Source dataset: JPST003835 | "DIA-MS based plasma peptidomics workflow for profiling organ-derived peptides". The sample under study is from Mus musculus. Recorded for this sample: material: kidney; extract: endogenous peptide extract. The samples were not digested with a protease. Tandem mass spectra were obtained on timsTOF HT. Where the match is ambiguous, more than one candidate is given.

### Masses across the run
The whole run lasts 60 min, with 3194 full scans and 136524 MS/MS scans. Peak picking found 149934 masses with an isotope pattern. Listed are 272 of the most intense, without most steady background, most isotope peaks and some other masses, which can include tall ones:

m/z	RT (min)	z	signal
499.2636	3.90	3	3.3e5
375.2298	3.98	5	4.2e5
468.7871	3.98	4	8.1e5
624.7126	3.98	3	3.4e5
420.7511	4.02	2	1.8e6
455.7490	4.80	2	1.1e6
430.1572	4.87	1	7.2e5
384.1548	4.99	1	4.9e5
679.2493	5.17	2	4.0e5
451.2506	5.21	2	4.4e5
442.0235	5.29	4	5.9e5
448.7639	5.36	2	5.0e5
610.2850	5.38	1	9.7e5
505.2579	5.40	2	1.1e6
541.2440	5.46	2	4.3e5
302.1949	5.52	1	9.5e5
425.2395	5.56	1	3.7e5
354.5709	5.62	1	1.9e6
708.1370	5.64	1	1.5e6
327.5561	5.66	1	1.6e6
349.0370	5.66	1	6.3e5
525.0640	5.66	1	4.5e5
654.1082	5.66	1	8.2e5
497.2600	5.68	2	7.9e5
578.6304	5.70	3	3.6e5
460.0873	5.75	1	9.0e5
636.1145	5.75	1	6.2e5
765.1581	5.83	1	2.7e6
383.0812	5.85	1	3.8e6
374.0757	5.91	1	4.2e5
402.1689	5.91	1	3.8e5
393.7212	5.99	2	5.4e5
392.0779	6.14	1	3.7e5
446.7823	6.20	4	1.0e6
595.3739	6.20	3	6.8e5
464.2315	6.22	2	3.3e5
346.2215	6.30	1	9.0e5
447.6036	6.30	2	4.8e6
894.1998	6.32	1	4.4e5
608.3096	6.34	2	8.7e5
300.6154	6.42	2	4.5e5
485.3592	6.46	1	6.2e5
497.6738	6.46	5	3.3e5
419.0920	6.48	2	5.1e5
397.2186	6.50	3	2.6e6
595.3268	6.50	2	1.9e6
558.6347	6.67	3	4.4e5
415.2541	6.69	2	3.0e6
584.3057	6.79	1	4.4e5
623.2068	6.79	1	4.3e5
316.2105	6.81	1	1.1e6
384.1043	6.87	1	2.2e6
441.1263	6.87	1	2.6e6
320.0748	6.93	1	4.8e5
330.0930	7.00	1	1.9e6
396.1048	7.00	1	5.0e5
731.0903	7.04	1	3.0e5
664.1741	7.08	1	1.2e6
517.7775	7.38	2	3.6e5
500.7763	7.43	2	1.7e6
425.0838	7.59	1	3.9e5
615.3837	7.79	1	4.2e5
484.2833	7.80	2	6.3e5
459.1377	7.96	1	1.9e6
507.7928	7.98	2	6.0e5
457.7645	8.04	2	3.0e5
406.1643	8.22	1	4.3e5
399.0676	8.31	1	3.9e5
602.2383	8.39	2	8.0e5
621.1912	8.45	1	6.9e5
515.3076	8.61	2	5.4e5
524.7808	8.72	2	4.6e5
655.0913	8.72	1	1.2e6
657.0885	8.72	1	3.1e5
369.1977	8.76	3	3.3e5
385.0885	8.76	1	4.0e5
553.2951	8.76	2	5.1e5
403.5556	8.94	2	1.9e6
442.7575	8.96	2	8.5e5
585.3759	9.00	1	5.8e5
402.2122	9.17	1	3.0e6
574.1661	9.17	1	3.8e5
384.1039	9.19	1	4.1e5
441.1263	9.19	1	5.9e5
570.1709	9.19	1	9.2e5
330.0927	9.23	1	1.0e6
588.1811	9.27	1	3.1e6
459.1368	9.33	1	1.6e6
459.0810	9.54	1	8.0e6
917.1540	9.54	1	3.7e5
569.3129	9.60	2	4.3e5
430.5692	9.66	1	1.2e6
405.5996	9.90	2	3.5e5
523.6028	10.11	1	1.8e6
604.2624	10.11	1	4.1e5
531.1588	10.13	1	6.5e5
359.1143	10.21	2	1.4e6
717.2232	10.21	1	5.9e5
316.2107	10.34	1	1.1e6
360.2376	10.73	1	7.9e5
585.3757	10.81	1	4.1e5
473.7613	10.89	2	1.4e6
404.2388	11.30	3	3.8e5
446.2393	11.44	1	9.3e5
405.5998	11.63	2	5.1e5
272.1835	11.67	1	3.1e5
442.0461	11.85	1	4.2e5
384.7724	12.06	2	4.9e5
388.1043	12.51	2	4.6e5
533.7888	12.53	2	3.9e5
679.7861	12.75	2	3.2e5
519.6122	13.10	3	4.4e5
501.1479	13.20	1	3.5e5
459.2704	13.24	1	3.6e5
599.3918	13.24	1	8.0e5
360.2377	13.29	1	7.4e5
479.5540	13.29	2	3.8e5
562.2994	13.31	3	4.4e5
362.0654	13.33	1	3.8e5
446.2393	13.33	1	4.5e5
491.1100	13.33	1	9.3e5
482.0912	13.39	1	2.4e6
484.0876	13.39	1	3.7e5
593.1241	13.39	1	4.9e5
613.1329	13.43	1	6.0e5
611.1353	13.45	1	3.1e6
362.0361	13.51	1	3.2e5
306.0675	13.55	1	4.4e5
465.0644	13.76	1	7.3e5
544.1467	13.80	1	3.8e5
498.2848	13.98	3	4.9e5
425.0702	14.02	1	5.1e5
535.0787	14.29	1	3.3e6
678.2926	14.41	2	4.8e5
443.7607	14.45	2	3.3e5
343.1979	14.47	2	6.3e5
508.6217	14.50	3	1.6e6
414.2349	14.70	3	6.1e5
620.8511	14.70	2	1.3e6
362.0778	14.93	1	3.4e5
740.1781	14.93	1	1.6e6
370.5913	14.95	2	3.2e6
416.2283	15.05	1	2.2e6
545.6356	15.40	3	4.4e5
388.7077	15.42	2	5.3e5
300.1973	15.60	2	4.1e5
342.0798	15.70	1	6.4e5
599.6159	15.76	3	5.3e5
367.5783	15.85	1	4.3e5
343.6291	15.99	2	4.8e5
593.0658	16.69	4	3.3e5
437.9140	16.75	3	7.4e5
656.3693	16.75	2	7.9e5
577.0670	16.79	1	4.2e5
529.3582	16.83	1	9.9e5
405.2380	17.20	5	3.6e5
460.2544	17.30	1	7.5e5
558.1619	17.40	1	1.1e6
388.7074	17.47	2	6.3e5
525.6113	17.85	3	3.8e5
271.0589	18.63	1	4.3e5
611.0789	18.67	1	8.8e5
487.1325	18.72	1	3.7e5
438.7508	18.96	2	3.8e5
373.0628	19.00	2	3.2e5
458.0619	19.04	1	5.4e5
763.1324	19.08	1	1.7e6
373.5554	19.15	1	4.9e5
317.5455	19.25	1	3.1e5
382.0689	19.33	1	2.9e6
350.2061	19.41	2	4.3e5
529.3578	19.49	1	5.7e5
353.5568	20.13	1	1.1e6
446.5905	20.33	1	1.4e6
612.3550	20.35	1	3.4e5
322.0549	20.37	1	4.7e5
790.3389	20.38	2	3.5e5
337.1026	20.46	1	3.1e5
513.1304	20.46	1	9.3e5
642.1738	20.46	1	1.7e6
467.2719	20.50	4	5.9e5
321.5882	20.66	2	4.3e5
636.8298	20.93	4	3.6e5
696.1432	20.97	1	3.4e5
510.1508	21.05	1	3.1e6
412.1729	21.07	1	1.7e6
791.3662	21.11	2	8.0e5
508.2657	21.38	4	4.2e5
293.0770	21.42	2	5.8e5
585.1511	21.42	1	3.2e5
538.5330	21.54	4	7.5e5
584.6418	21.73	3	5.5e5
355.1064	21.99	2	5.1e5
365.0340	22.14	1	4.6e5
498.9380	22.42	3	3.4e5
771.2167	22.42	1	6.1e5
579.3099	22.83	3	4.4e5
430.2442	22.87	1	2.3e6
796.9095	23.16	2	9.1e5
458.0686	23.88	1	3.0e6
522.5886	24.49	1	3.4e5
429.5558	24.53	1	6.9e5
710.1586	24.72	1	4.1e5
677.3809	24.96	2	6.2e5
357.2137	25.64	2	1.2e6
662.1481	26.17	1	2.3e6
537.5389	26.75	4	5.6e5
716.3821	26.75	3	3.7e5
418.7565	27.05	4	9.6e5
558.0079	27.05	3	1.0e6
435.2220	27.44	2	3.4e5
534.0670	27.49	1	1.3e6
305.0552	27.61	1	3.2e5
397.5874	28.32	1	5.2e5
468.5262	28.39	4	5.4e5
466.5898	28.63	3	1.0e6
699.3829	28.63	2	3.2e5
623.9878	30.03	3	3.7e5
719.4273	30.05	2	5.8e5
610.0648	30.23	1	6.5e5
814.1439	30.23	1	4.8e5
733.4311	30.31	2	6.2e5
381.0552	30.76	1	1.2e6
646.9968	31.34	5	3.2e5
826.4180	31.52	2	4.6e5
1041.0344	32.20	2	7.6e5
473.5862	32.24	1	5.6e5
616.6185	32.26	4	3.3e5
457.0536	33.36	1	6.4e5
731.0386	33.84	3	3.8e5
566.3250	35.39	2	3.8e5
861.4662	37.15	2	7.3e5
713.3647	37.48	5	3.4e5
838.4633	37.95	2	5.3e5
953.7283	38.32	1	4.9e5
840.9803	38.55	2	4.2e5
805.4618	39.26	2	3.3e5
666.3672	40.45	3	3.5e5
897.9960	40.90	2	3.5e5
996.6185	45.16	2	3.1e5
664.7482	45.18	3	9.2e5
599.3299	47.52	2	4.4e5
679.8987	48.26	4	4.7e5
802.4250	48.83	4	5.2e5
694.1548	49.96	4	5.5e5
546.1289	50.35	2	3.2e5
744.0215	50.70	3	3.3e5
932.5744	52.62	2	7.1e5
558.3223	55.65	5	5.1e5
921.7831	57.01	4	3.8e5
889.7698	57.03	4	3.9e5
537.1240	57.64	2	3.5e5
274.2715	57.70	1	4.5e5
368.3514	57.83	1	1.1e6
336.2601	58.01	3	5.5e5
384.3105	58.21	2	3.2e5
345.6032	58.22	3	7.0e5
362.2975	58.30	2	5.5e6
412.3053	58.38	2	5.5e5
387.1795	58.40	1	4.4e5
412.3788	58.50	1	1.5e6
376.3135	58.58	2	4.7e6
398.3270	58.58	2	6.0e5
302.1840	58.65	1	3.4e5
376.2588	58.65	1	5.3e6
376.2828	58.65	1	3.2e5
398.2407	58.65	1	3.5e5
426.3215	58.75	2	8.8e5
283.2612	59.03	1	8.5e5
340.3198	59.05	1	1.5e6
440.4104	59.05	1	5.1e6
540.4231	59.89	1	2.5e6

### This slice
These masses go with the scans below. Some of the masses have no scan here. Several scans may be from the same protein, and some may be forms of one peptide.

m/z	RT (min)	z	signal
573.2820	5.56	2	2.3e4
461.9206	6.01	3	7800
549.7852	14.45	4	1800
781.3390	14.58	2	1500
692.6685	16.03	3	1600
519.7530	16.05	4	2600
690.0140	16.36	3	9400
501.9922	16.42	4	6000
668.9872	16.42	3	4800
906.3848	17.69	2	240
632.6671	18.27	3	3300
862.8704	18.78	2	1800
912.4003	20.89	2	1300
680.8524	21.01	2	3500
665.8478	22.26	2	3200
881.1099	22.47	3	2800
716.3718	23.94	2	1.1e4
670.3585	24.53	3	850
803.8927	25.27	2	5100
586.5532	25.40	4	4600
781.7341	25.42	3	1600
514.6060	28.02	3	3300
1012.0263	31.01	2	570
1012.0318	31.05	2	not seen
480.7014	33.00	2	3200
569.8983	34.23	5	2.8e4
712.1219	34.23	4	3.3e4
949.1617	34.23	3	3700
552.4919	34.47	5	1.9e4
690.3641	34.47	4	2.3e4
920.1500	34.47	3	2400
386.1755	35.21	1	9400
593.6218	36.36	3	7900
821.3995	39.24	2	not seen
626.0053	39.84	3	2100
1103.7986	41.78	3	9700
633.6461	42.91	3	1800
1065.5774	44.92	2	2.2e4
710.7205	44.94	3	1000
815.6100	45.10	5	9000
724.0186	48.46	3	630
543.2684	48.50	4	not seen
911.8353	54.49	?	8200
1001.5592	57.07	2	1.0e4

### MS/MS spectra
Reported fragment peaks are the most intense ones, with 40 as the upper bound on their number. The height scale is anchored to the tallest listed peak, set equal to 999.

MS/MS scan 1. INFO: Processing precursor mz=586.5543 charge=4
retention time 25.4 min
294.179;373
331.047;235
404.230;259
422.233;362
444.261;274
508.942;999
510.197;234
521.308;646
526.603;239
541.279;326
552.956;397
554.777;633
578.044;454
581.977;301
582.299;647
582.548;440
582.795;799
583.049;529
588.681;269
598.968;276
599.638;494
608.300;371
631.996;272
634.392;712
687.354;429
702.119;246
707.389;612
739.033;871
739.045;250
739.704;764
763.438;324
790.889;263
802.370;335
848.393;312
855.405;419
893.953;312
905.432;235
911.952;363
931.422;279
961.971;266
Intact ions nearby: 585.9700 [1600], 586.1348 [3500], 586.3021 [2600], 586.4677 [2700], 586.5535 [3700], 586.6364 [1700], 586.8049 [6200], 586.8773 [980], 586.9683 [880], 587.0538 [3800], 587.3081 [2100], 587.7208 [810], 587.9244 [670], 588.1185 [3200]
Labelled peaks:
mz,ion
294.179,y2
404.230,y3-H2O
422.233,y3
444.261,b4
521.308,y4
541.279,b5-NH3
552.956,y13^3
582.299,parent-NH3^4
582.548,parent-NH3^4 13C
582.795,parent-NH3^4 13C2
583.049,parent-NH3^4 13C3
608.300,b15^3
634.392,y5
687.354,b6
739.033,y18^3
763.438,y6
790.889,b13^2
802.370,b7
855.405,b14^2
911.952,b15^2
931.422,b8
Sequences that fit:
1. KPFANEDEYKKTEEIVQKF, 0.99

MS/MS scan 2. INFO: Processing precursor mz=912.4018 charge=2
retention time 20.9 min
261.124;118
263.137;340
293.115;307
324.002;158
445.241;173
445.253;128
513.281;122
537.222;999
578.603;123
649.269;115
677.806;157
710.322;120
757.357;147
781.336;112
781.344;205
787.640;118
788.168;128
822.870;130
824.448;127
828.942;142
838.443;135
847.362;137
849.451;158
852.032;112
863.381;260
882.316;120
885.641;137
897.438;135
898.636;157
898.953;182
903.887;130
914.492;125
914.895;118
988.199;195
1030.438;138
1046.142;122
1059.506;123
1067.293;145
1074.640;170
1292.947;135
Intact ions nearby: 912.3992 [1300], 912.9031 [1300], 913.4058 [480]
Labelled peaks:
mz,ion
263.137,b2
293.115,y2-H2O
445.241,b4-H2O
537.222,y4
757.357,b14^2
781.336,y14^2
863.381,b8-H2O
903.887,parent-NH3^2
1030.438,y9
Sequences that fit:
1. VYSIEDSSPHATPEEY, 0.90

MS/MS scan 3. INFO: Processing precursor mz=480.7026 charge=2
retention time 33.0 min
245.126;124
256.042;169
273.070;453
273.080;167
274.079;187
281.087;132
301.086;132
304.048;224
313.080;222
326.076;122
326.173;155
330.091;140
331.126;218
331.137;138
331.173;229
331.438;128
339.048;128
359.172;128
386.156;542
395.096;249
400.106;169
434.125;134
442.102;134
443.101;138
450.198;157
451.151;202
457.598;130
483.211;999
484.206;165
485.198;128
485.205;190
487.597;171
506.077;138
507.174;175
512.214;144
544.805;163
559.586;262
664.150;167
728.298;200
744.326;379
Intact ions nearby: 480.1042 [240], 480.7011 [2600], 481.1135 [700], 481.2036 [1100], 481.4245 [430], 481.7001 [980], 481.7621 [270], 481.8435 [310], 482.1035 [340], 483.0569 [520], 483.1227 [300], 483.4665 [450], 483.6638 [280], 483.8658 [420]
Labelled peaks: no assignments
Sequences that fit: unknown

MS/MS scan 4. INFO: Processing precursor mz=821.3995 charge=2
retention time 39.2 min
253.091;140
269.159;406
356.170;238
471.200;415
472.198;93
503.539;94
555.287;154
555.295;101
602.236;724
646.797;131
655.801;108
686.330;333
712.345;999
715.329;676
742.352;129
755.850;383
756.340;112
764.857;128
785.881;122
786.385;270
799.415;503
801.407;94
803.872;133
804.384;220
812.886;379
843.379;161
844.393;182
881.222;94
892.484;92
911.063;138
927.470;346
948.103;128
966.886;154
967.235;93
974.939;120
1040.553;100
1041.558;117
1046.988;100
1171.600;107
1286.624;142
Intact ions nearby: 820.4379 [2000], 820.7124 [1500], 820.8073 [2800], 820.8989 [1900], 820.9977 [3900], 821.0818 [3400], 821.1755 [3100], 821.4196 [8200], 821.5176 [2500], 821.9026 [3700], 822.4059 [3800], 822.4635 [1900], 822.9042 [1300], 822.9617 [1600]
Labelled peaks:
mz,ion
253.091,HD internal
269.159,y2
356.170,b3
471.200,b4
555.287,y5
602.236,b5
686.330,y6
712.345,y12^2
715.329,b6
755.850,b13^2
785.881,y13^2
799.415,y7
812.886,parent-NH3^2
843.379,b7
927.470,y8
1040.553,y9
1041.558,y9 13C
1171.600,y10
1286.624,y11
Sequences that fit:
1. AFHDMIQLMNTAHL, 0.99

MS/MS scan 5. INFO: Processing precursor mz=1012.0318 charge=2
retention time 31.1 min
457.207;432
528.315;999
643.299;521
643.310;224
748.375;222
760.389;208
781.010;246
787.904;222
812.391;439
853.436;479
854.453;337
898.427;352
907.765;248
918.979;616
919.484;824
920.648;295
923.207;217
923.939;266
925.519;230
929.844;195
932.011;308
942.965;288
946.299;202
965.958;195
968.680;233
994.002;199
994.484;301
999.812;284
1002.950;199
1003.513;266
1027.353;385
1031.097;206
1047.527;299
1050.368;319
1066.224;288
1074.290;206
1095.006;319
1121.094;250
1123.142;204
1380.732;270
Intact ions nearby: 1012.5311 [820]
Labelled peaks:
mz,ion
457.207,PTSGN internal
528.315,b5
643.310,y7
748.375,y16^2
853.436,y18^2
898.427,y10
918.979,b19^2
919.484,b19^2 13C
1003.513,parent-NH3^2
1380.732,b14
Sequences that fit:
1. LGFPLPKSSPTSPAPTSGNPA, 0.90

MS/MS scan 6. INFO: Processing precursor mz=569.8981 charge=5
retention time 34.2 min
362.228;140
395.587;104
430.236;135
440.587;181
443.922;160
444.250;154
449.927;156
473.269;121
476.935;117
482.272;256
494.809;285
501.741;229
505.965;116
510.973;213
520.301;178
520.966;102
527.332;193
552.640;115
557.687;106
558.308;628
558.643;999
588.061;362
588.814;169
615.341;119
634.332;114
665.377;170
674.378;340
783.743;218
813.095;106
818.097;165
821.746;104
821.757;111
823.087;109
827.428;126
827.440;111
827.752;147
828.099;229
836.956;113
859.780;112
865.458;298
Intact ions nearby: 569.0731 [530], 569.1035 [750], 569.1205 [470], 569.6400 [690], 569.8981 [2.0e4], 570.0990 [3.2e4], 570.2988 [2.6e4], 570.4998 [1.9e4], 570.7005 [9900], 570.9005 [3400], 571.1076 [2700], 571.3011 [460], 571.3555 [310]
Labelled peaks:
mz,ion
362.228,b6^2
449.927,b12^3
482.272,b13^3
494.809,b8^2
527.332,b4
558.308,b15^3
558.643,b15^3 13C
615.341,b11-NH3^2
665.377,b12-H2O^2
674.378,b12^2
783.743,b20^3
827.428,b21^3
836.956,b15^2
Sequences that fit:
1. REKLPVHKSGNTPLDMNQFRMLFS, 0.90

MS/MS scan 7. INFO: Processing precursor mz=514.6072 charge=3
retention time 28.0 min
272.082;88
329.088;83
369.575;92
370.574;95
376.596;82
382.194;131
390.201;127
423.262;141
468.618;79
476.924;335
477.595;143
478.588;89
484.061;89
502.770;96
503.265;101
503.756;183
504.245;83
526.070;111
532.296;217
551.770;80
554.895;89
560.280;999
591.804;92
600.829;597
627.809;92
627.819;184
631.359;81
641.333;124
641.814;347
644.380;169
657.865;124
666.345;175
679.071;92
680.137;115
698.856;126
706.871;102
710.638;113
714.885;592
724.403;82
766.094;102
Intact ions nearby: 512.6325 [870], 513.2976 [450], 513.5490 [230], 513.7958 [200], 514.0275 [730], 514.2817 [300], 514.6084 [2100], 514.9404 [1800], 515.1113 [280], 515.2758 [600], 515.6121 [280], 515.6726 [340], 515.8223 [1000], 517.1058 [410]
Labelled peaks:
mz,ion
382.194,b6^2
423.262,y3
476.924,y11^3
502.770,b8^2
532.296,y8^2
551.770,b9-NH3^2
560.280,b9^2
600.829,y9^2
641.814,b10^2
666.345,y5
714.885,y11^2
Sequences that fit:
1. [Acetyl]-ADLHRQLQDYLK, 0.99

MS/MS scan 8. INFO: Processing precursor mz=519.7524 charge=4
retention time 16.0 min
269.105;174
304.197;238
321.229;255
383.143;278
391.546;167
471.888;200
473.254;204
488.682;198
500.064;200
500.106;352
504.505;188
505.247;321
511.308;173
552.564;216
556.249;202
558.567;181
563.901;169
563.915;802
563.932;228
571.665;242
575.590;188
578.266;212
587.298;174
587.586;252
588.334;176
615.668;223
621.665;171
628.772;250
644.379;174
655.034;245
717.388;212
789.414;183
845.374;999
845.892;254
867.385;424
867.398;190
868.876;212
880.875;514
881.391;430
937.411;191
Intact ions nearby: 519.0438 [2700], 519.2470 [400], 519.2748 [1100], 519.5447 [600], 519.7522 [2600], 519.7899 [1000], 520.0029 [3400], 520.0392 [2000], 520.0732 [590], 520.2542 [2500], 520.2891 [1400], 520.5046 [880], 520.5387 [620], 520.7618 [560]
Labelled peaks:
mz,ion
383.143,b3
505.247,RYNA internal
563.915,b13^3
587.586,b14^3
588.334,y10^2
628.772,b10^2
845.374,b13^2
880.875,b14^2
937.411,b15^2
Sequences that fit:
1. NHMHHEDQQVRYNALLA, 0.90

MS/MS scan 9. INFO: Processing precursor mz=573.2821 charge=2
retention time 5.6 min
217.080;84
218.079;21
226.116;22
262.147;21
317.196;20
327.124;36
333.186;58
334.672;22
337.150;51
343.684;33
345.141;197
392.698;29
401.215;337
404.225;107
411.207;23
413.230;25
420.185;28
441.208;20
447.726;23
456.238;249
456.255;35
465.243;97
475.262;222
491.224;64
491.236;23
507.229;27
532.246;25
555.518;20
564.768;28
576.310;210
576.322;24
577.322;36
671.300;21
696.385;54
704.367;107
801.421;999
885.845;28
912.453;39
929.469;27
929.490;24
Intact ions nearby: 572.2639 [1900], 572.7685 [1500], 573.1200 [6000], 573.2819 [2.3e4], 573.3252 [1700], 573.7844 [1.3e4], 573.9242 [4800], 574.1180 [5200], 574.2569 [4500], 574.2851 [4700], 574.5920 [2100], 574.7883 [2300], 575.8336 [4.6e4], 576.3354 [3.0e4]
Labelled peaks:
mz,ion
217.080,b2
226.116,QP internal
262.147,y2
333.186,y3
343.684,y7-H2O^2
345.141,b3
392.698,y8-NH3^2
401.215,y8^2
404.225,y4
456.238,y9-H2O^2
465.243,y9^2
475.262,y5
564.768,parent-NH3^2
576.310,y6
671.300,b6
704.367,y7
801.421,y8
912.453,y9-NH3
Sequences that fit:
1. SEQPQTAAARS, 0.99

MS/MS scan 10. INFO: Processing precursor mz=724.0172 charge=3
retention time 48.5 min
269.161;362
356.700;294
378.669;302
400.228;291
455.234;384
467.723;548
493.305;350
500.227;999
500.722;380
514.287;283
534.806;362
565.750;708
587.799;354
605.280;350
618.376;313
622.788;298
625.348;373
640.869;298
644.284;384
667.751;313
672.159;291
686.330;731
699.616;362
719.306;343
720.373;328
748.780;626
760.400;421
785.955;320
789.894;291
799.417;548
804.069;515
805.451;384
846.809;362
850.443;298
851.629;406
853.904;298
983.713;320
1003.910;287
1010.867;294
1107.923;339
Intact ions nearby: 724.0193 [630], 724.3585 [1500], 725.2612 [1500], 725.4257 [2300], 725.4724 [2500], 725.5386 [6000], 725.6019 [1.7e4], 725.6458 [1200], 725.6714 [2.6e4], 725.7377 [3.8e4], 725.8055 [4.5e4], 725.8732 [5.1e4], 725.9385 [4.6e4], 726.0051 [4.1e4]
Relative to scan 4, this peptide measures about 528.25 Da heavier. Recurring here: that scan's y2, y6 and y7.
Labelled peaks:
mz,ion
269.161,y2
455.234,y8-H2O^2
500.227,b8^2
565.750,b9^2
686.330,y6
799.417,y7
Sequences that fit:
1. MIFHAFHDMIQLMNTAHL, 0.90

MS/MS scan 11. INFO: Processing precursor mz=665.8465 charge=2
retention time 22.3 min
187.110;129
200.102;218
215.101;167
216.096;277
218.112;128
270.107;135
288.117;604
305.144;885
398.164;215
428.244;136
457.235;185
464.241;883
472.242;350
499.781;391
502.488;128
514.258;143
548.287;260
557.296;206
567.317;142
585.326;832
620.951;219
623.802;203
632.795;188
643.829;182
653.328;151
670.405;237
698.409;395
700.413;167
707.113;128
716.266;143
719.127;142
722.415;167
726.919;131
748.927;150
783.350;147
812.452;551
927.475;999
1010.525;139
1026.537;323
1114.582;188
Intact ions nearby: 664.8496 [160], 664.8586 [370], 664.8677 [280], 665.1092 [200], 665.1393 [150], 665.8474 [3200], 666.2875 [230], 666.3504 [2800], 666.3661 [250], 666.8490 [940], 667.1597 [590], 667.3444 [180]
Labelled peaks:
mz,ion
187.110,a2
200.102,y2-H2O
215.101,b2
216.096,SQ internal
218.112,y2
288.117,y3-NH3
305.144,y3
464.241,b8^2
472.242,b4
548.287,b10-H2O^2
557.296,b10^2
567.317,b5-H2O
585.326,b5
698.409,b6
812.452,b7
927.475,b8
1026.537,b9
Sequences that fit:
1. VDEKILNDVSQA, 0.99

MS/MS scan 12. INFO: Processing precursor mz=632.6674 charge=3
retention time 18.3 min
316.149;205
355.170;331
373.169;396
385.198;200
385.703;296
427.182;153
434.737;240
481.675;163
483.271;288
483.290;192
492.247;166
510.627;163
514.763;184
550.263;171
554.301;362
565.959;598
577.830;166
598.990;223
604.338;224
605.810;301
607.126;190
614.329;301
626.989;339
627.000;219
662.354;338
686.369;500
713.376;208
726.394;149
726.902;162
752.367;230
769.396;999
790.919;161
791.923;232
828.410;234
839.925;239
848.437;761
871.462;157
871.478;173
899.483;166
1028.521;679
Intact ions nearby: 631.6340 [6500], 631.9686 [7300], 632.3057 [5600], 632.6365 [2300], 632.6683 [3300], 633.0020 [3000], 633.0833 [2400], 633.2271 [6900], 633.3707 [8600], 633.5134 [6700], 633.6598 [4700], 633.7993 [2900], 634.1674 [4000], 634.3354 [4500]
Labelled peaks:
mz,ion
316.149,b3
355.170,y3
373.169,DEK internal
385.198,y7^2
427.182,b4-H2O
434.737,y8^2
483.271,y4
492.247,y9^2
514.763,b9^2
554.301,y5
565.959,y15^3
605.810,y11^2
626.989,parent-NH3^3
662.354,y12^2
686.369,b6
726.394,y13^2
726.902,y13^2 13C
752.367,y7-NH3
769.396,y7
790.919,y14^2
839.925,y15-NH3^2
848.437,y15^2
1028.521,b9
Sequences that fit:
1. TVDEKILNDVSQAKAQH, 0.99

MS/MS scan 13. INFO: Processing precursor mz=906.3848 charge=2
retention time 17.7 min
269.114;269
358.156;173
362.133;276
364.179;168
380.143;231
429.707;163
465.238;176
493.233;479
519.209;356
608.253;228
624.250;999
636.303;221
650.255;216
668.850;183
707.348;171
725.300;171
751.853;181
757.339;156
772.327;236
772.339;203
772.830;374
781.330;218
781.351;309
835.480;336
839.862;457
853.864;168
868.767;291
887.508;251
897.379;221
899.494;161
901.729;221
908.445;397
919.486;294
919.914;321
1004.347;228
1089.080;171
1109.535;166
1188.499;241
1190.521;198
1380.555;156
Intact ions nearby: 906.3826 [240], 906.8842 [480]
Labelled peaks:
mz,ion
269.114,y2
380.143,y3-H2O
493.233,b4
519.209,PEEY internal
608.253,b5
624.250,y5
725.300,y6
772.327,b14^2
772.830,b14^2 13C
781.330,y14^2
853.864,b15^2
897.379,parent-H2O^2
1188.499,b11
Sequences that fit:
1. YSIEDSSPHATPEEYS, 0.90

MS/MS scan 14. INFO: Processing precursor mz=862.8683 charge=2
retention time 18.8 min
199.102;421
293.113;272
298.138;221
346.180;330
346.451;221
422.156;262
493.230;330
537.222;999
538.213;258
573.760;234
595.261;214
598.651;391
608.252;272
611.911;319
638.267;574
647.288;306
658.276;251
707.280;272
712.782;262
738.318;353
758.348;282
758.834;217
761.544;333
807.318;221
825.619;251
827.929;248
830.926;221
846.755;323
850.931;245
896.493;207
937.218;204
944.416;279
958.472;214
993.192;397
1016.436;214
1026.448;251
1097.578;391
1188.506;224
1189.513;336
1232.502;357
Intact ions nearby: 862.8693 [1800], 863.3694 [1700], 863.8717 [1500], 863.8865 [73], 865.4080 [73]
Against scan 13, this peptide measures about 87.03 Da lighter. The peaks in common include that scan's b4, b5 and b11. Moved by the same mass: that scan's y5 to 537.222 (y4 here), y6 to 638.267 (y5 here).
Labelled peaks:
mz,ion
293.113,y2-H2O
346.180,b3-H2O
422.156,y3-H2O
493.230,b4
537.222,y4
608.252,b5
638.267,y5
1016.436,b9
1188.506,b11
1232.502,y11
Sequences that fit:
1. YSIEDSSPHATPEEY, 0.90

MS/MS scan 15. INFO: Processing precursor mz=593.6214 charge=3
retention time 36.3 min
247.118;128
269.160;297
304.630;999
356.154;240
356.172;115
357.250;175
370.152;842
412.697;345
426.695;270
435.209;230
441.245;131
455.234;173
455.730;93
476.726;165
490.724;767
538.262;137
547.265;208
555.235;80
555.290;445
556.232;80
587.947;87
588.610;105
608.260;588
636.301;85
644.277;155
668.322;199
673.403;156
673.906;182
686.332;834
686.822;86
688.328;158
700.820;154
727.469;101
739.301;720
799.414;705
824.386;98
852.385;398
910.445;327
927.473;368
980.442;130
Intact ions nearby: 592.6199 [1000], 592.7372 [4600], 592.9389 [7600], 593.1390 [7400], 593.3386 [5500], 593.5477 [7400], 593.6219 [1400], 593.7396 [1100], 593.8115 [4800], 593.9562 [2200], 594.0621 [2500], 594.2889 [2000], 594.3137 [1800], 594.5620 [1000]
Against scan 4, the neutral mass is about 137.06 Da heavier. Recurring here: that scan's y2, y5, y6, y7 and y8. Shifted by that mass, divided by the ion's charge: that scan's b4 to 608.260 (b5 here), b5 to 739.301 (b6 here), b6 to 852.385 (b7 here), b7 to 980.442 (b8 here), b13^2 to 824.386 (b14^2 here).
Labelled peaks:
mz,ion
247.118,b4^2
269.160,y2
304.630,b5^2
356.172,b3
370.152,b6^2
426.695,b7^2
441.245,y4
455.234,y8-H2O^2
455.730,y8-NH3^2
490.724,b8^2
538.262,y5-NH3
547.265,b9^2
555.290,y5
587.947,parent-NH3^3
608.260,b5
668.322,y6-H2O
686.332,y6
739.301,b6
799.414,y7
824.386,b14^2
852.385,b7
910.445,y8-NH3
927.473,y8
980.442,b8
Sequences that fit:
1. HAFHDMIQLMNTAHL, 0.99

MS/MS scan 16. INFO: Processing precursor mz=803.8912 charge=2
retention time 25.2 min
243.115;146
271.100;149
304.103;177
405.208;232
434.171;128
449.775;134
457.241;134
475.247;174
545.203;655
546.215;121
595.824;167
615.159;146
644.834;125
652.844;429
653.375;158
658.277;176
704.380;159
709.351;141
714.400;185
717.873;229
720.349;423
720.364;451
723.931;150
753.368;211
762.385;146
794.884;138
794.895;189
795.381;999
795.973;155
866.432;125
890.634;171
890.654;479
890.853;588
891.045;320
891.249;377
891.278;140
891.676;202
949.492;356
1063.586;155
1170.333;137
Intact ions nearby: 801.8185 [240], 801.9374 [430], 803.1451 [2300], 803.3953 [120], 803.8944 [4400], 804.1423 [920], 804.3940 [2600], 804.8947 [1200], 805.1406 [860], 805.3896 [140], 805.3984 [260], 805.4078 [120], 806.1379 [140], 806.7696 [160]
Labelled peaks:
mz,ion
405.208,y3
457.241,NQLT internal
475.247,y8^2
545.203,b4
595.824,y10^2
652.844,y11^2
658.277,b5
720.349,y6
794.884,parent-H2O^2
795.381,parent-NH3^2
949.492,y8
Sequences that fit:
1. [Acetyl]-MENQLTKSVEERT, 0.99

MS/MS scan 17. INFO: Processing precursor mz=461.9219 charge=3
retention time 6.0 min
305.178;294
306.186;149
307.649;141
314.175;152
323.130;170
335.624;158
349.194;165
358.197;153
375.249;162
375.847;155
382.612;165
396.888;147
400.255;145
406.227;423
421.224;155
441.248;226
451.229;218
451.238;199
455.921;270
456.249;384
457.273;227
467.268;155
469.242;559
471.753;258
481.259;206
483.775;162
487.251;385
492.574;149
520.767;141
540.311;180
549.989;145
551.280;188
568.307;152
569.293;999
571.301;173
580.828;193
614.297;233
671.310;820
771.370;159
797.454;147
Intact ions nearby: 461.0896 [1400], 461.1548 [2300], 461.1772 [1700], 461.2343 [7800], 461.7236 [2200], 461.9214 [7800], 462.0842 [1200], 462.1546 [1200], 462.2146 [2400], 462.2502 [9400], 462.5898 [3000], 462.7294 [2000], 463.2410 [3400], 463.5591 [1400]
Labelled peaks:
mz,ion
305.178,y3
349.194,y6^2
400.255,TKAV internal
406.227,y4
455.921,parent-H2O^3
456.249,parent-NH3^3
469.242,b5-H2O
481.259,b9-NH3^2
487.251,b5
540.311,y10-NH3^2
551.280,y5-H2O
568.307,b6-H2O
569.293,y5
797.454,b8-H2O
Sequences that fit:
1. EGTKAVTKYTSAK, 0.90

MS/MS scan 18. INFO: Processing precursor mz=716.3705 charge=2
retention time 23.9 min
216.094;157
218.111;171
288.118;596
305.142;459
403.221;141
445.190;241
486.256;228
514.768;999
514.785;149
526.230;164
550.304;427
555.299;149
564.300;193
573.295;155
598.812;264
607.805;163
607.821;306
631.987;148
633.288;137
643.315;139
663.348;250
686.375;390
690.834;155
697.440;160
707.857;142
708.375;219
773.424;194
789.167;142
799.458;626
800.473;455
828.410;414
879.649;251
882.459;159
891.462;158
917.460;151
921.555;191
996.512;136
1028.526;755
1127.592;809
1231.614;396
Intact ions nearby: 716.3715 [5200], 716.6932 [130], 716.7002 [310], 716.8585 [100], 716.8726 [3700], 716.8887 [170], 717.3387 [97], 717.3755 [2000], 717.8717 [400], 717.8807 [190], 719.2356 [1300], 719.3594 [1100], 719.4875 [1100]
Compared with scan 11, this peptide measures about 101.05 Da heavier. Shared peaks include that scan's y2 and y3. Shifted by that mass, divided by the ion's charge: that scan's b4 to 573.295 (b5 here), b5 to 686.375 (b6 here), b6 to 799.458 (b7 here), b8 to 1028.526 (b9 here), b8^2 to 514.768 (b9^2 here).
Labelled peaks:
mz,ion
218.111,y2
288.118,y3-NH3
305.142,y3
445.190,b4
486.256,DEKI internal
514.768,b9^2
555.299,b10-H2O^2
564.300,b10^2
573.295,b5
598.812,b11-H2O^2
607.805,y11-NH3^2
607.821,b11^2
633.288,y6
686.375,b6
707.857,parent-NH3^2
799.458,b7
1028.526,b9
1127.592,b10
1231.614,y11
Sequences that fit:
1. TVDEKILNDVSQA, 0.99

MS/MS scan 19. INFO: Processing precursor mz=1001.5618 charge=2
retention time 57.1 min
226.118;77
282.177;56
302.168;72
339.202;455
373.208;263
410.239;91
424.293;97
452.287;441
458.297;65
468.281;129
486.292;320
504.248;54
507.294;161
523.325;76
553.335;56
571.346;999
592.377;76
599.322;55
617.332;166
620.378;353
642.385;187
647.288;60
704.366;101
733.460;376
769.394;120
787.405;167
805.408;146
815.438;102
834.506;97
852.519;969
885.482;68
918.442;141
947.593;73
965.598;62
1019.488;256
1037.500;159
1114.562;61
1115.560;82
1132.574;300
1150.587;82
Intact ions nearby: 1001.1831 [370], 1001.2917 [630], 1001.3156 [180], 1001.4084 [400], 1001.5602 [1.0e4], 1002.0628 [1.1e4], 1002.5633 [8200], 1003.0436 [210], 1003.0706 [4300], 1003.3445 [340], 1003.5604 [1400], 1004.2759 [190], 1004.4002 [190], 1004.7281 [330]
Labelled peaks:
mz,ion
226.118,PQ internal
302.168,b3
339.202,PQL internal
373.208,b4
410.239,LAPQ internal
452.287,PQLI internal
458.297,a5
468.281,b5-H2O
486.292,b5
507.294,PLAPQ internal
553.335,y5-H2O
571.346,y5
599.322,b6-H2O
617.332,b6
620.378,PLAPQL internal
642.385,y6
704.366,b7
787.405,b8-H2O
805.408,b8
834.506,y8-H2O
852.519,y8
918.442,b9-H2O
947.593,y9-H2O
965.598,y9
1019.488,b10-H2O
1037.500,b10
1132.574,b11-H2O
1150.587,b11
Sequences that fit:
1. STLAIMSTMTLPLAPQLIT, 0.90

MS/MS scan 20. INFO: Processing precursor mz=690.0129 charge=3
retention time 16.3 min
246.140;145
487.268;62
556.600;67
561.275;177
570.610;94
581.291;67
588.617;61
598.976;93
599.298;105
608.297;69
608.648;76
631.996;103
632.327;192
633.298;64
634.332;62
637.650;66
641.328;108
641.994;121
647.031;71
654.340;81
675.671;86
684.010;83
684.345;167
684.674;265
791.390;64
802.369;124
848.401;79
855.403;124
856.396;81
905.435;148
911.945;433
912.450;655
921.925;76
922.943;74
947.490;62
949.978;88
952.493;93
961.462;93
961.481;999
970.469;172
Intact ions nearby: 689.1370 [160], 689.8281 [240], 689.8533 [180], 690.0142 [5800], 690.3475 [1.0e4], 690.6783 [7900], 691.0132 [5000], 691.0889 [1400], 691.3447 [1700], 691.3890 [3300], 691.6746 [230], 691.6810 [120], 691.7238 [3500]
Against scan 1, the neutral mass is about 275.17 Da lighter. The peaks in common include scan 1's b7, b14^2 and b15^2.
Labelled peaks:
mz,ion
599.298,y5-H2O
684.010,parent-H2O^3
684.345,parent-NH3^3
684.674,parent-NH3^3 13C
802.369,b7
848.401,y14^2
855.403,b14^2
911.945,b15^2
912.450,b15^2 13C
921.925,y15^2
961.462,y16-H2O^2
961.481,b16^2
970.469,y16^2
Sequences that fit:
1. KPFANEDEYKKTEEIVQ, 0.90

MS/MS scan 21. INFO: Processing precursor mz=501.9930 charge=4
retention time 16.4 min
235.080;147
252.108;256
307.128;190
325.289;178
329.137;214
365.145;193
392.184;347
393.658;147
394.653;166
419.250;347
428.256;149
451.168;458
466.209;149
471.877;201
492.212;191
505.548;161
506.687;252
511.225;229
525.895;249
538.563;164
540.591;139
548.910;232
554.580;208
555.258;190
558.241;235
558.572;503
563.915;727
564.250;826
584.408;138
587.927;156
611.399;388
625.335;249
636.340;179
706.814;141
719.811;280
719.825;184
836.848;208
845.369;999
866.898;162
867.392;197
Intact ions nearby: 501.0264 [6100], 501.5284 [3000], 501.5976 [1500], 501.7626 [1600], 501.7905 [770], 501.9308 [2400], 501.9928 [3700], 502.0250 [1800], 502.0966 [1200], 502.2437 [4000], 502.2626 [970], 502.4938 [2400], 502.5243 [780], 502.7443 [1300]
Labelled peaks:
mz,ion
235.080,b2-NH3
252.108,b2
329.137,b5^2
393.658,b6^2
451.168,b7^2
506.687,b8-NH3^2
525.895,b12^3
563.915,b13^3
564.250,b13^3 13C
706.814,b11^2
836.848,b13-NH3^2
845.369,b13^2
Sequences that fit:
1. NHMHHEDQQVRYNALL, 0.90

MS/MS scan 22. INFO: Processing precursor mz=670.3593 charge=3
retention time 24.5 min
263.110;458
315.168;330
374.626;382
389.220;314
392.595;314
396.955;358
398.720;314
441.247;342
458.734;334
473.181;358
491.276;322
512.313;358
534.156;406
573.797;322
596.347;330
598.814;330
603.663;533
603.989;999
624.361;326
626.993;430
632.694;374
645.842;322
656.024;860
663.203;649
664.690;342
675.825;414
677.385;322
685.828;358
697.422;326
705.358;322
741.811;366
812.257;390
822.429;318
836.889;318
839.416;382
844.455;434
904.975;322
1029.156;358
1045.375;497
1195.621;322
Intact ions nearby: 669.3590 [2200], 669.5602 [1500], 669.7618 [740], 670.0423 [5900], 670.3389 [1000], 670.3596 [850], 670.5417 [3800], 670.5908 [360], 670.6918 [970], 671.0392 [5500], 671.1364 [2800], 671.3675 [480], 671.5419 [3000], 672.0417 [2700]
Against scan 12, this peptide measures about 113.08 Da heavier. Moved by the same mass, divided by the ion's charge: that scan's y4 to 596.347 (y5 here), y8^2 to 491.276 (y9^2 here), y15^2 to 904.975 (y16^2 here).
Labelled peaks:
mz,ion
491.276,y9^2
596.347,y5
598.814,b11-H2O^2
664.690,parent-NH3^3
904.975,y16^2
Sequences that fit:
1. TVDEKILNDVSQAKAQHL, 0.60

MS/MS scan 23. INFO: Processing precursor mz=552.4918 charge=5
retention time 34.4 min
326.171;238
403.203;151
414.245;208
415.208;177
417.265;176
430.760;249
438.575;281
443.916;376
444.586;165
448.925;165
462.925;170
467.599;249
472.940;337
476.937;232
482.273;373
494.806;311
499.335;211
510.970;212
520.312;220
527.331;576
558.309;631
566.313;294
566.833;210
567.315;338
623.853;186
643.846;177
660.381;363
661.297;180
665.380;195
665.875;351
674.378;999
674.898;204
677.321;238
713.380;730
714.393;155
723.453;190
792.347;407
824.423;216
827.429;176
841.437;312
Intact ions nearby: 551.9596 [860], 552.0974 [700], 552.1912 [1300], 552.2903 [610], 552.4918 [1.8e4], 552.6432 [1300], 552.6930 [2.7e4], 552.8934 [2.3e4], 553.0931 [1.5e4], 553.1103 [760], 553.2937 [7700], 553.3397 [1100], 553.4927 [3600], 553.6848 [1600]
Against scan 6, this peptide measures about 87.03 Da lighter. The peaks in common include that scan's b4, b8^2, b12^2, b13^3, b15^3 and b21^3.
Labelled peaks:
mz,ion
326.171,PLD internal
414.245,b3
430.760,b7^2
482.273,b13^3
494.806,b8^2
499.335,a4
527.331,b4
558.309,b15^3
566.313,y4
566.833,b10^2
623.853,b11^2
665.380,b12-H2O^2
674.378,b12^2
713.380,y5
714.393,b13-NH3^2
723.453,b6
824.423,y6-NH3
827.429,b21^3
841.437,y6
Sequences that fit:
1. REKLPVHKSGNTPLDMNQFRMLF, 0.99

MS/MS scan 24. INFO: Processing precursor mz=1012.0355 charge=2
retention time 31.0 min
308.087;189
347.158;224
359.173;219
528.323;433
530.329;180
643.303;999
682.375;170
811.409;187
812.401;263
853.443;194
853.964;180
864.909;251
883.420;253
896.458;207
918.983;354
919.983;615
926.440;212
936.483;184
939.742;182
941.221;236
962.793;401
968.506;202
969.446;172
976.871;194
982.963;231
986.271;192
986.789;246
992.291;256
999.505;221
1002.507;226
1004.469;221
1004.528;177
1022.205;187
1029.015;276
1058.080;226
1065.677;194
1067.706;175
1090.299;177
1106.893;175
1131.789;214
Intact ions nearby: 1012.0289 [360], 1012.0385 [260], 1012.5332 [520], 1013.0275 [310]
The same precursor as scan 5 and at about the same time. The peaks in common include scan 5's b5, b19^2, y7 and y18^2.
Labelled peaks:
mz,ion
528.323,b5
643.303,y7
682.375,b14-NH3^2
811.409,y9
853.443,y18^2
918.983,b19^2
Sequences that fit:
1. LGFPLPKSSPTSPAPTSGNPA, 0.90

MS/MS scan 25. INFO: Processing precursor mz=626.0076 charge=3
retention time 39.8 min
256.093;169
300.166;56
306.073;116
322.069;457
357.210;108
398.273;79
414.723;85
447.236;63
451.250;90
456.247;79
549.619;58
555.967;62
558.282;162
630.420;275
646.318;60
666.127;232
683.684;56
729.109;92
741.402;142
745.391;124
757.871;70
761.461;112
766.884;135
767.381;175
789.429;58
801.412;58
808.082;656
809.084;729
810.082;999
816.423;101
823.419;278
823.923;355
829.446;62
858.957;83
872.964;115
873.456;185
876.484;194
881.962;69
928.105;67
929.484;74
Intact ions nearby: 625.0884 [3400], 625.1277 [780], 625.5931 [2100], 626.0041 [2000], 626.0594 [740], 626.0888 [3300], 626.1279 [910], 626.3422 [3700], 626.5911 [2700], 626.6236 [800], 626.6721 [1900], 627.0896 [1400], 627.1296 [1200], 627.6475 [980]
Labelled peaks:
mz,ion
300.166,b2
398.273,KGLV internal
414.723,b7^2
456.247,b8-H2O^2
558.282,b10^2
630.420,y6
741.402,b6
757.871,b14-H2O^2
761.461,y7
766.884,b14^2
767.381,b14^2 13C
823.419,b15^2
823.923,b15^2 13C
872.964,b16^2
873.456,y16-NH3^2
876.484,y8
881.962,y16^2
929.484,b8
Sequences that fit:
1. LWDRGLSTADMTKGLVL, 0.99

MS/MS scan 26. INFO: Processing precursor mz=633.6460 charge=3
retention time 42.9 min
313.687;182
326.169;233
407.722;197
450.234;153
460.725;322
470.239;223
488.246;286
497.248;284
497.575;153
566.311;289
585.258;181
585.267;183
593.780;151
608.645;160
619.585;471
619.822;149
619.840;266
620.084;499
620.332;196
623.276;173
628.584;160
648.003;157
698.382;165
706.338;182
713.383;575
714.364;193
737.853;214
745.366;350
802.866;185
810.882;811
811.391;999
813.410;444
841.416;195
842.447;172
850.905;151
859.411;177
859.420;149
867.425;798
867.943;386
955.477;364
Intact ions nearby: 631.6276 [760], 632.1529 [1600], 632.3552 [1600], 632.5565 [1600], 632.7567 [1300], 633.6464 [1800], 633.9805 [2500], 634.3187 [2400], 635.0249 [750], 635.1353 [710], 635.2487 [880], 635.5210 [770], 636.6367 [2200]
Labelled peaks:
mz,ion
326.169,PLD internal
470.239,b5-H2O
488.246,b5
566.311,y4
585.267,b11-NH3^2
593.780,b11^2
698.382,b7
706.338,y11^2
713.383,y5
745.366,b13^2
810.882,b14^2
811.391,b14^2 13C
813.410,b8
867.425,b15^2
955.477,y7
Sequences that fit:
1. KSGNTPLDMNQFRMLF, 0.99

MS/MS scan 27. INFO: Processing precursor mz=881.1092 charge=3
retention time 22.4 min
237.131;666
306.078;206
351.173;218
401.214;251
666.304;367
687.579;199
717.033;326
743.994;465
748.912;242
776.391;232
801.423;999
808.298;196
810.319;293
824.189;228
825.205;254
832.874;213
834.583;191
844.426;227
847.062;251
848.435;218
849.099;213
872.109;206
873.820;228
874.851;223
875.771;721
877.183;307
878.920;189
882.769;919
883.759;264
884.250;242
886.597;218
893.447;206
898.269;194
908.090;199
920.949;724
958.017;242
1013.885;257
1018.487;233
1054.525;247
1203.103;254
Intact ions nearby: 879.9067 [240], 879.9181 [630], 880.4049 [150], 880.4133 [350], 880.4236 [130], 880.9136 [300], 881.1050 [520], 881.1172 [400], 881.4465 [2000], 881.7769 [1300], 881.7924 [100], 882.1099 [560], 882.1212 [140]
Labelled peaks:
mz,ion
237.131,b2
351.173,b3
401.214,y8^2
666.304,b5
801.423,y8
920.949,b15^2
1203.103,y21^2
Sequences that fit:
1. VHNWEYLGKQLQSEQPQTAAARS, 0.60

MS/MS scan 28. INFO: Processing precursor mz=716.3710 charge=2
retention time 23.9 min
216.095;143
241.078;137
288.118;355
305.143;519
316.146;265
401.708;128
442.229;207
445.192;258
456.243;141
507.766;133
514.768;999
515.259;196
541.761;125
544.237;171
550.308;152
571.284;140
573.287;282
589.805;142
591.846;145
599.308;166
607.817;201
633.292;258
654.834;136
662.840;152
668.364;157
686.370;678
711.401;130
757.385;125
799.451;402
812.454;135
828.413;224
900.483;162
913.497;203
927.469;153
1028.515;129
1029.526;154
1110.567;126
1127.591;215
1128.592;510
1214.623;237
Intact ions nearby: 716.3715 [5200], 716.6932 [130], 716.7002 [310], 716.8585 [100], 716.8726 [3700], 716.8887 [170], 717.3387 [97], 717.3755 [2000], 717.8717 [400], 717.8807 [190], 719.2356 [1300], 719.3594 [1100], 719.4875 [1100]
The same precursor as scan 18 and at about the same time. The peaks in common include that scan's b6, b7, b9, b9^2, b10, b11^2, y3 and y6.
Labelled peaks:
mz,ion
288.118,y3-NH3
305.143,y3
316.146,b3
442.229,LNDV internal
445.192,b4
456.243,ILND internal
514.768,b9^2
573.287,b5
599.308,b11-NH3^2
607.817,b11^2
633.292,y6
662.840,b12-H2O^2
668.364,b6-H2O
686.370,b6
799.451,b7
913.497,b8
1028.515,b9
1029.526,b9 13C
1110.567,b10-NH3
1127.591,b10
1214.623,b11
Sequences that fit:
1. TVDEKILNDVSQA, 0.99

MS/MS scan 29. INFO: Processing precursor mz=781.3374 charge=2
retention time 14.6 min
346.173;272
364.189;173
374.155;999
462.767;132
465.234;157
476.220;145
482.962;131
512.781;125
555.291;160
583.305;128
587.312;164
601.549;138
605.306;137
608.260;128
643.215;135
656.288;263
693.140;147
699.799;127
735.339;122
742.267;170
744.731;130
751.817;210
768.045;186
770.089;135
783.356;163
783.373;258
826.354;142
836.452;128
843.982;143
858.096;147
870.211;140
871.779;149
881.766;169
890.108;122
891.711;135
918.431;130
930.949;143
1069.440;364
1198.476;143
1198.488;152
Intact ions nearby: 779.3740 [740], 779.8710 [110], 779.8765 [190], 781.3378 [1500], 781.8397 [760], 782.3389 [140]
Relative to scan 14, the neutral mass is about 163.06 Da lighter. Recurring here: that scan's b5. Shifted by that mass: scan 14's y4 to 374.155 (y3 here), y11 to 1069.440 (y10 here).
Labelled peaks:
mz,ion
346.173,b3-H2O
364.189,b3
374.155,y3
608.260,b5
656.288,y12^2
699.799,y13^2
1069.440,y10
1198.488,y11
Sequences that fit:
1. YSIEDSSPHATPEE, 0.90

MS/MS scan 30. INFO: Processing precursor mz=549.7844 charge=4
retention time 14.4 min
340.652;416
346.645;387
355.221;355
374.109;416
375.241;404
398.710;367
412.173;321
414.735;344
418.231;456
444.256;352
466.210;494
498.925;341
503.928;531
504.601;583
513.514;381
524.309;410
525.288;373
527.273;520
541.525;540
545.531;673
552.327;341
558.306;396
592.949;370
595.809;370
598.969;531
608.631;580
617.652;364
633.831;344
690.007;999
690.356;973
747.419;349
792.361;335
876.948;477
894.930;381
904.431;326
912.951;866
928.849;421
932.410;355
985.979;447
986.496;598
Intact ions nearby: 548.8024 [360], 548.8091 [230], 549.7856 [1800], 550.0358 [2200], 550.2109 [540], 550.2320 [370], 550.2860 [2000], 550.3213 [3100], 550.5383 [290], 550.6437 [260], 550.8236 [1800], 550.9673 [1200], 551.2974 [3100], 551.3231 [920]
Relative to scan 1, this peptide measures about 147.08 Da lighter. Recurring here: scan 1's b4. Moved by the same mass, divided by the ion's charge: scan 1's y13^3 to 503.928 (y12^3 here), y18^3 to 690.007 (y17^3 here).
Labelled peaks:
mz,ion
444.256,b4
466.210,b8^2
503.928,y12^3
545.531,parent-NH3^4
558.306,b5
608.631,y15^3
690.007,y17^3
876.948,y14^2
985.979,y16^2
Sequences that fit:
1. KPFANEDEYKKTEEIVQK, 0.65

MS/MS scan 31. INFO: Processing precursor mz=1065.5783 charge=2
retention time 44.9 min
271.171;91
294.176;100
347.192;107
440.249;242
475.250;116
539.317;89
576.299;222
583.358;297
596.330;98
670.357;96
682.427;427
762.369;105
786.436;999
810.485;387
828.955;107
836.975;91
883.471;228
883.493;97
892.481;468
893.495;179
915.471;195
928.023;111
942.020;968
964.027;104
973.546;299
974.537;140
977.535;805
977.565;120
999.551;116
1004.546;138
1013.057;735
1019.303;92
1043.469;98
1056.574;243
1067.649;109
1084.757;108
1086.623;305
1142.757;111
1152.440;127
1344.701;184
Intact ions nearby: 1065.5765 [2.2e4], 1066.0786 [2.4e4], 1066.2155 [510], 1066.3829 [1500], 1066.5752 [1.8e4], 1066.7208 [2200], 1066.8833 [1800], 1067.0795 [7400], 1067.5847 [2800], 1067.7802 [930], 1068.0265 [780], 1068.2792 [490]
Labelled peaks:
mz,ion
271.171,b3
347.192,y4
440.249,PLTQ internal
475.250,y5
539.317,PLTQV internal
576.299,y6
583.358,b6
682.427,b7
786.436,y8
810.485,b8
883.471,b16-H2O^2
892.481,b16^2
915.471,y9
942.020,b17^2
973.546,b9
977.535,b18^2
1004.546,b19-NH3^2
1013.057,b19^2
1056.574,parent-H2O^2
1086.623,b10
1344.701,b12
Sequences that fit:
1. AKAQALVQYLEEPLTQVAAS, 0.99

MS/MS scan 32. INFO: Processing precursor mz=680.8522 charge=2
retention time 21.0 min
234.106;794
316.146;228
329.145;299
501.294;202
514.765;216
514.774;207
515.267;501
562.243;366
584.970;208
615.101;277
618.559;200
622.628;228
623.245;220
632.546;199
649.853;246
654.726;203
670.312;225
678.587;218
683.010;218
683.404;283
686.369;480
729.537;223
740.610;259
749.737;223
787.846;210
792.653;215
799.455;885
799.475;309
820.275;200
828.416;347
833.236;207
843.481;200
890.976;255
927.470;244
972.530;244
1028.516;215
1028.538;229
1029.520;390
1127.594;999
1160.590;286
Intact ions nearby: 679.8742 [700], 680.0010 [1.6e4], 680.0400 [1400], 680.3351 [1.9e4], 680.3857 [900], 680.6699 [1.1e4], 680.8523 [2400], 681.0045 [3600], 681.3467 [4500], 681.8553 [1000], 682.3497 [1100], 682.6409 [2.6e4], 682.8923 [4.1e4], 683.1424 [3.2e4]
Against scan 18, this peptide measures about 71.04 Da lighter. Recurring here: scan 18's b6, b7, b9, b9^2 and b10. Moved by the same mass: that scan's y3 to 234.106 (y2 here), y6 to 562.243 (y5 here), y11 to 1160.590 (y10 here).
Labelled peaks:
mz,ion
234.106,y2
316.146,b3
329.145,NDV internal
514.765,b9^2
562.243,y5
686.369,b6
799.455,b7
1028.516,b9
1127.594,b10
1160.590,y10
Sequences that fit:
1. TVDEKILNDVSQ, 0.99

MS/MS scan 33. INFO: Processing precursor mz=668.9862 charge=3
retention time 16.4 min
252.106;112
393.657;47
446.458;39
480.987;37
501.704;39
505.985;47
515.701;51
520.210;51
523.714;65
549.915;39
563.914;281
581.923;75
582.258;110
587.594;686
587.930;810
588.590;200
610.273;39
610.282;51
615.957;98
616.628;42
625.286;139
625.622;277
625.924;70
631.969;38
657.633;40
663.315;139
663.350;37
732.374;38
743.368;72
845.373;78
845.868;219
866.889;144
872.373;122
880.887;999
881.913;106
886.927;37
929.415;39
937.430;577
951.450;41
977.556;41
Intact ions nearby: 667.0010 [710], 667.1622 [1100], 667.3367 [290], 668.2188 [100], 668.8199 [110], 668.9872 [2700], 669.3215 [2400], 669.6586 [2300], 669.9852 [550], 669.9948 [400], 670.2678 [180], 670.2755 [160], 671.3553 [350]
The same neutral mass as scan 21, in a different charge state and at about the same time. Recurring here: that scan's b2, b6^2 and b13^2.
Labelled peaks:
mz,ion
252.106,b2
393.657,b6^2
520.210,b4
663.315,parent-NH3^3
743.368,y12^2
845.373,b13^2
872.373,b14-NH3^2
880.887,b14^2
937.430,b15^2
Sequences that fit:
1. NHMHHEDQQVRYNALL, 0.90

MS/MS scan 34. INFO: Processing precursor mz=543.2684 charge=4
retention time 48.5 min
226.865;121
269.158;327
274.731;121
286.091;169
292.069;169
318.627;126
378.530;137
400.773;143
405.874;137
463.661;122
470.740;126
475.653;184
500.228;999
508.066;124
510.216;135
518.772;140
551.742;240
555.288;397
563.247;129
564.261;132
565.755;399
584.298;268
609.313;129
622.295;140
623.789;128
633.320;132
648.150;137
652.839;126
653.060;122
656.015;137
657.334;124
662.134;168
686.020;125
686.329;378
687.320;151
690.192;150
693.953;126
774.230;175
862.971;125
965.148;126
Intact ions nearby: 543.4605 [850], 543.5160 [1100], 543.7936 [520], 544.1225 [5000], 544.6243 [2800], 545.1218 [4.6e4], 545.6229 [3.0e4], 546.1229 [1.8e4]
The same neutral mass as scan 10, at another charge and at about the same time. Shared peaks include that scan's b8^2, b9^2, y2 and y6.
Labelled peaks:
mz,ion
269.158,y2
500.228,b8^2
555.288,y5
565.755,b9^2
622.295,b10^2
686.329,y6
Sequences that fit:
1. MIFHAFHDMIQLMNTAHL, 0.90

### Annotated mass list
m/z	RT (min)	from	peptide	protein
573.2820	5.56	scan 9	SEQPQTAAARS	Atp6v1h
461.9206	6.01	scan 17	EGTKAVTKYTSAK	H2bc12 (or a close relative)
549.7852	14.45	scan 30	KPFANEDEYKKTEEIVQK (uncertain)	Crot, if the peptide is right
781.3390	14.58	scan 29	YSIEDSSPHATPEE	Crot
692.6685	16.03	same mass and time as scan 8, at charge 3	NHMHHEDQQVRYNALLA	Atp6v1h
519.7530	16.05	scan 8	NHMHHEDQQVRYNALLA	Atp6v1h
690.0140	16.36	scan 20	KPFANEDEYKKTEEIVQ	Crot
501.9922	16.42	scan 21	NHMHHEDQQVRYNALL	Atp6v1h
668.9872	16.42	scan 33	NHMHHEDQQVRYNALL	Atp6v1h
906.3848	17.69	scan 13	YSIEDSSPHATPEEYS	Crot
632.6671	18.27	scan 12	TVDEKILNDVSQAKAQH	Crot
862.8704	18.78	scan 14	YSIEDSSPHATPEEY	Crot
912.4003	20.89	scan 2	VYSIEDSSPHATPEEY	Crot
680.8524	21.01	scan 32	TVDEKILNDVSQ	Crot
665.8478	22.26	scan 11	VDEKILNDVSQA	Crot
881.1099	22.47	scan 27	VHNWEYLGKQLQSEQPQTAAARS (uncertain)	Atp6v1h, if the peptide is right
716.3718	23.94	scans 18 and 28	TVDEKILNDVSQA	Crot
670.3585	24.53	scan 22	TVDEKILNDVSQAKAQHL (uncertain)	Crot, if the peptide is right
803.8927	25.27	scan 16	[Acetyl]-MENQLTKSVEERT	Crot
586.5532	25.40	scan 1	KPFANEDEYKKTEEIVQKF	Crot
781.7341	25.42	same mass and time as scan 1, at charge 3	KPFANEDEYKKTEEIVQKF	Crot
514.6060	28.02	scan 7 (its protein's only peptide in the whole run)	[Acetyl]-ADLHRQLQDYLK	Sft2d3 (rests on one peptide)
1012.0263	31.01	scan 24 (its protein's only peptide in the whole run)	LGFPLPKSSPTSPAPTSGNPA	Gpatch2 (rests on one peptide)
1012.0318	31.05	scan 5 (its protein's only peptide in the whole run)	LGFPLPKSSPTSPAPTSGNPA	Gpatch2 (rests on one peptide)
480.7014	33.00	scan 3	unknown	-
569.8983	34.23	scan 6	REKLPVHKSGNTPLDMNQFRMLFS	Crot
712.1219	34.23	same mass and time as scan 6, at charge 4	REKLPVHKSGNTPLDMNQFRMLFS	Crot
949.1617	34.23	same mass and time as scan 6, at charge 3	REKLPVHKSGNTPLDMNQFRMLFS	Crot
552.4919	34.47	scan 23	REKLPVHKSGNTPLDMNQFRMLF	Crot
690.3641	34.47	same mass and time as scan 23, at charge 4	REKLPVHKSGNTPLDMNQFRMLF	Crot
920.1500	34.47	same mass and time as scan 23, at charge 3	REKLPVHKSGNTPLDMNQFRMLF	Crot
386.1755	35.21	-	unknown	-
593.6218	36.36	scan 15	HAFHDMIQLMNTAHL	Crot
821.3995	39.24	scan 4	AFHDMIQLMNTAHL	Crot
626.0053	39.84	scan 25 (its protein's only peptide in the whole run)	LWDRGLSTADMTKGLVL	Lap3 (rests on one peptide)
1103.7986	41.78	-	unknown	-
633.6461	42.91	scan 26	KSGNTPLDMNQFRMLF	Crot
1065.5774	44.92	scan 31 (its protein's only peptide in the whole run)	AKAQALVQYLEEPLTQVAAS	Lamtor2 (rests on one peptide)
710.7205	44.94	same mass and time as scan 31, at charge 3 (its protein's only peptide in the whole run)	AKAQALVQYLEEPLTQVAAS	Lamtor2 (rests on one peptide)
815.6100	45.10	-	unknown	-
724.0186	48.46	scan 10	MIFHAFHDMIQLMNTAHL	Crot
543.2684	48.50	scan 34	MIFHAFHDMIQLMNTAHL	Crot
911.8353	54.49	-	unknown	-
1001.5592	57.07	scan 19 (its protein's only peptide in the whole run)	STLAIMSTMTLPLAPQLIT	mt-Nd2 (rests on one peptide)

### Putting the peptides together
- Scans 1, 2, 4, 6, 10, 11, 12, 13, 14, 15, 16, 18, 20, 23, 26, 28, 29, 32 and 34: 17 peptides of Peroxisomal carnitine O-octanoyltransferase (Crot, Q9DC50). These scans cover residues 1-13, 40-58, 141-164, 275-291, 371-387 and 595-612 of its 612 residues. Scans 22 and 30 may belong here too.
- Scans 8, 9, 21 and 33: 3 peptides of V-type proton ATPase subunit H (Atp6v1h, Q8BVE3). These scans cover residues 439-455 and 473-483 of its 483 residues. Scan 27 may belong here too.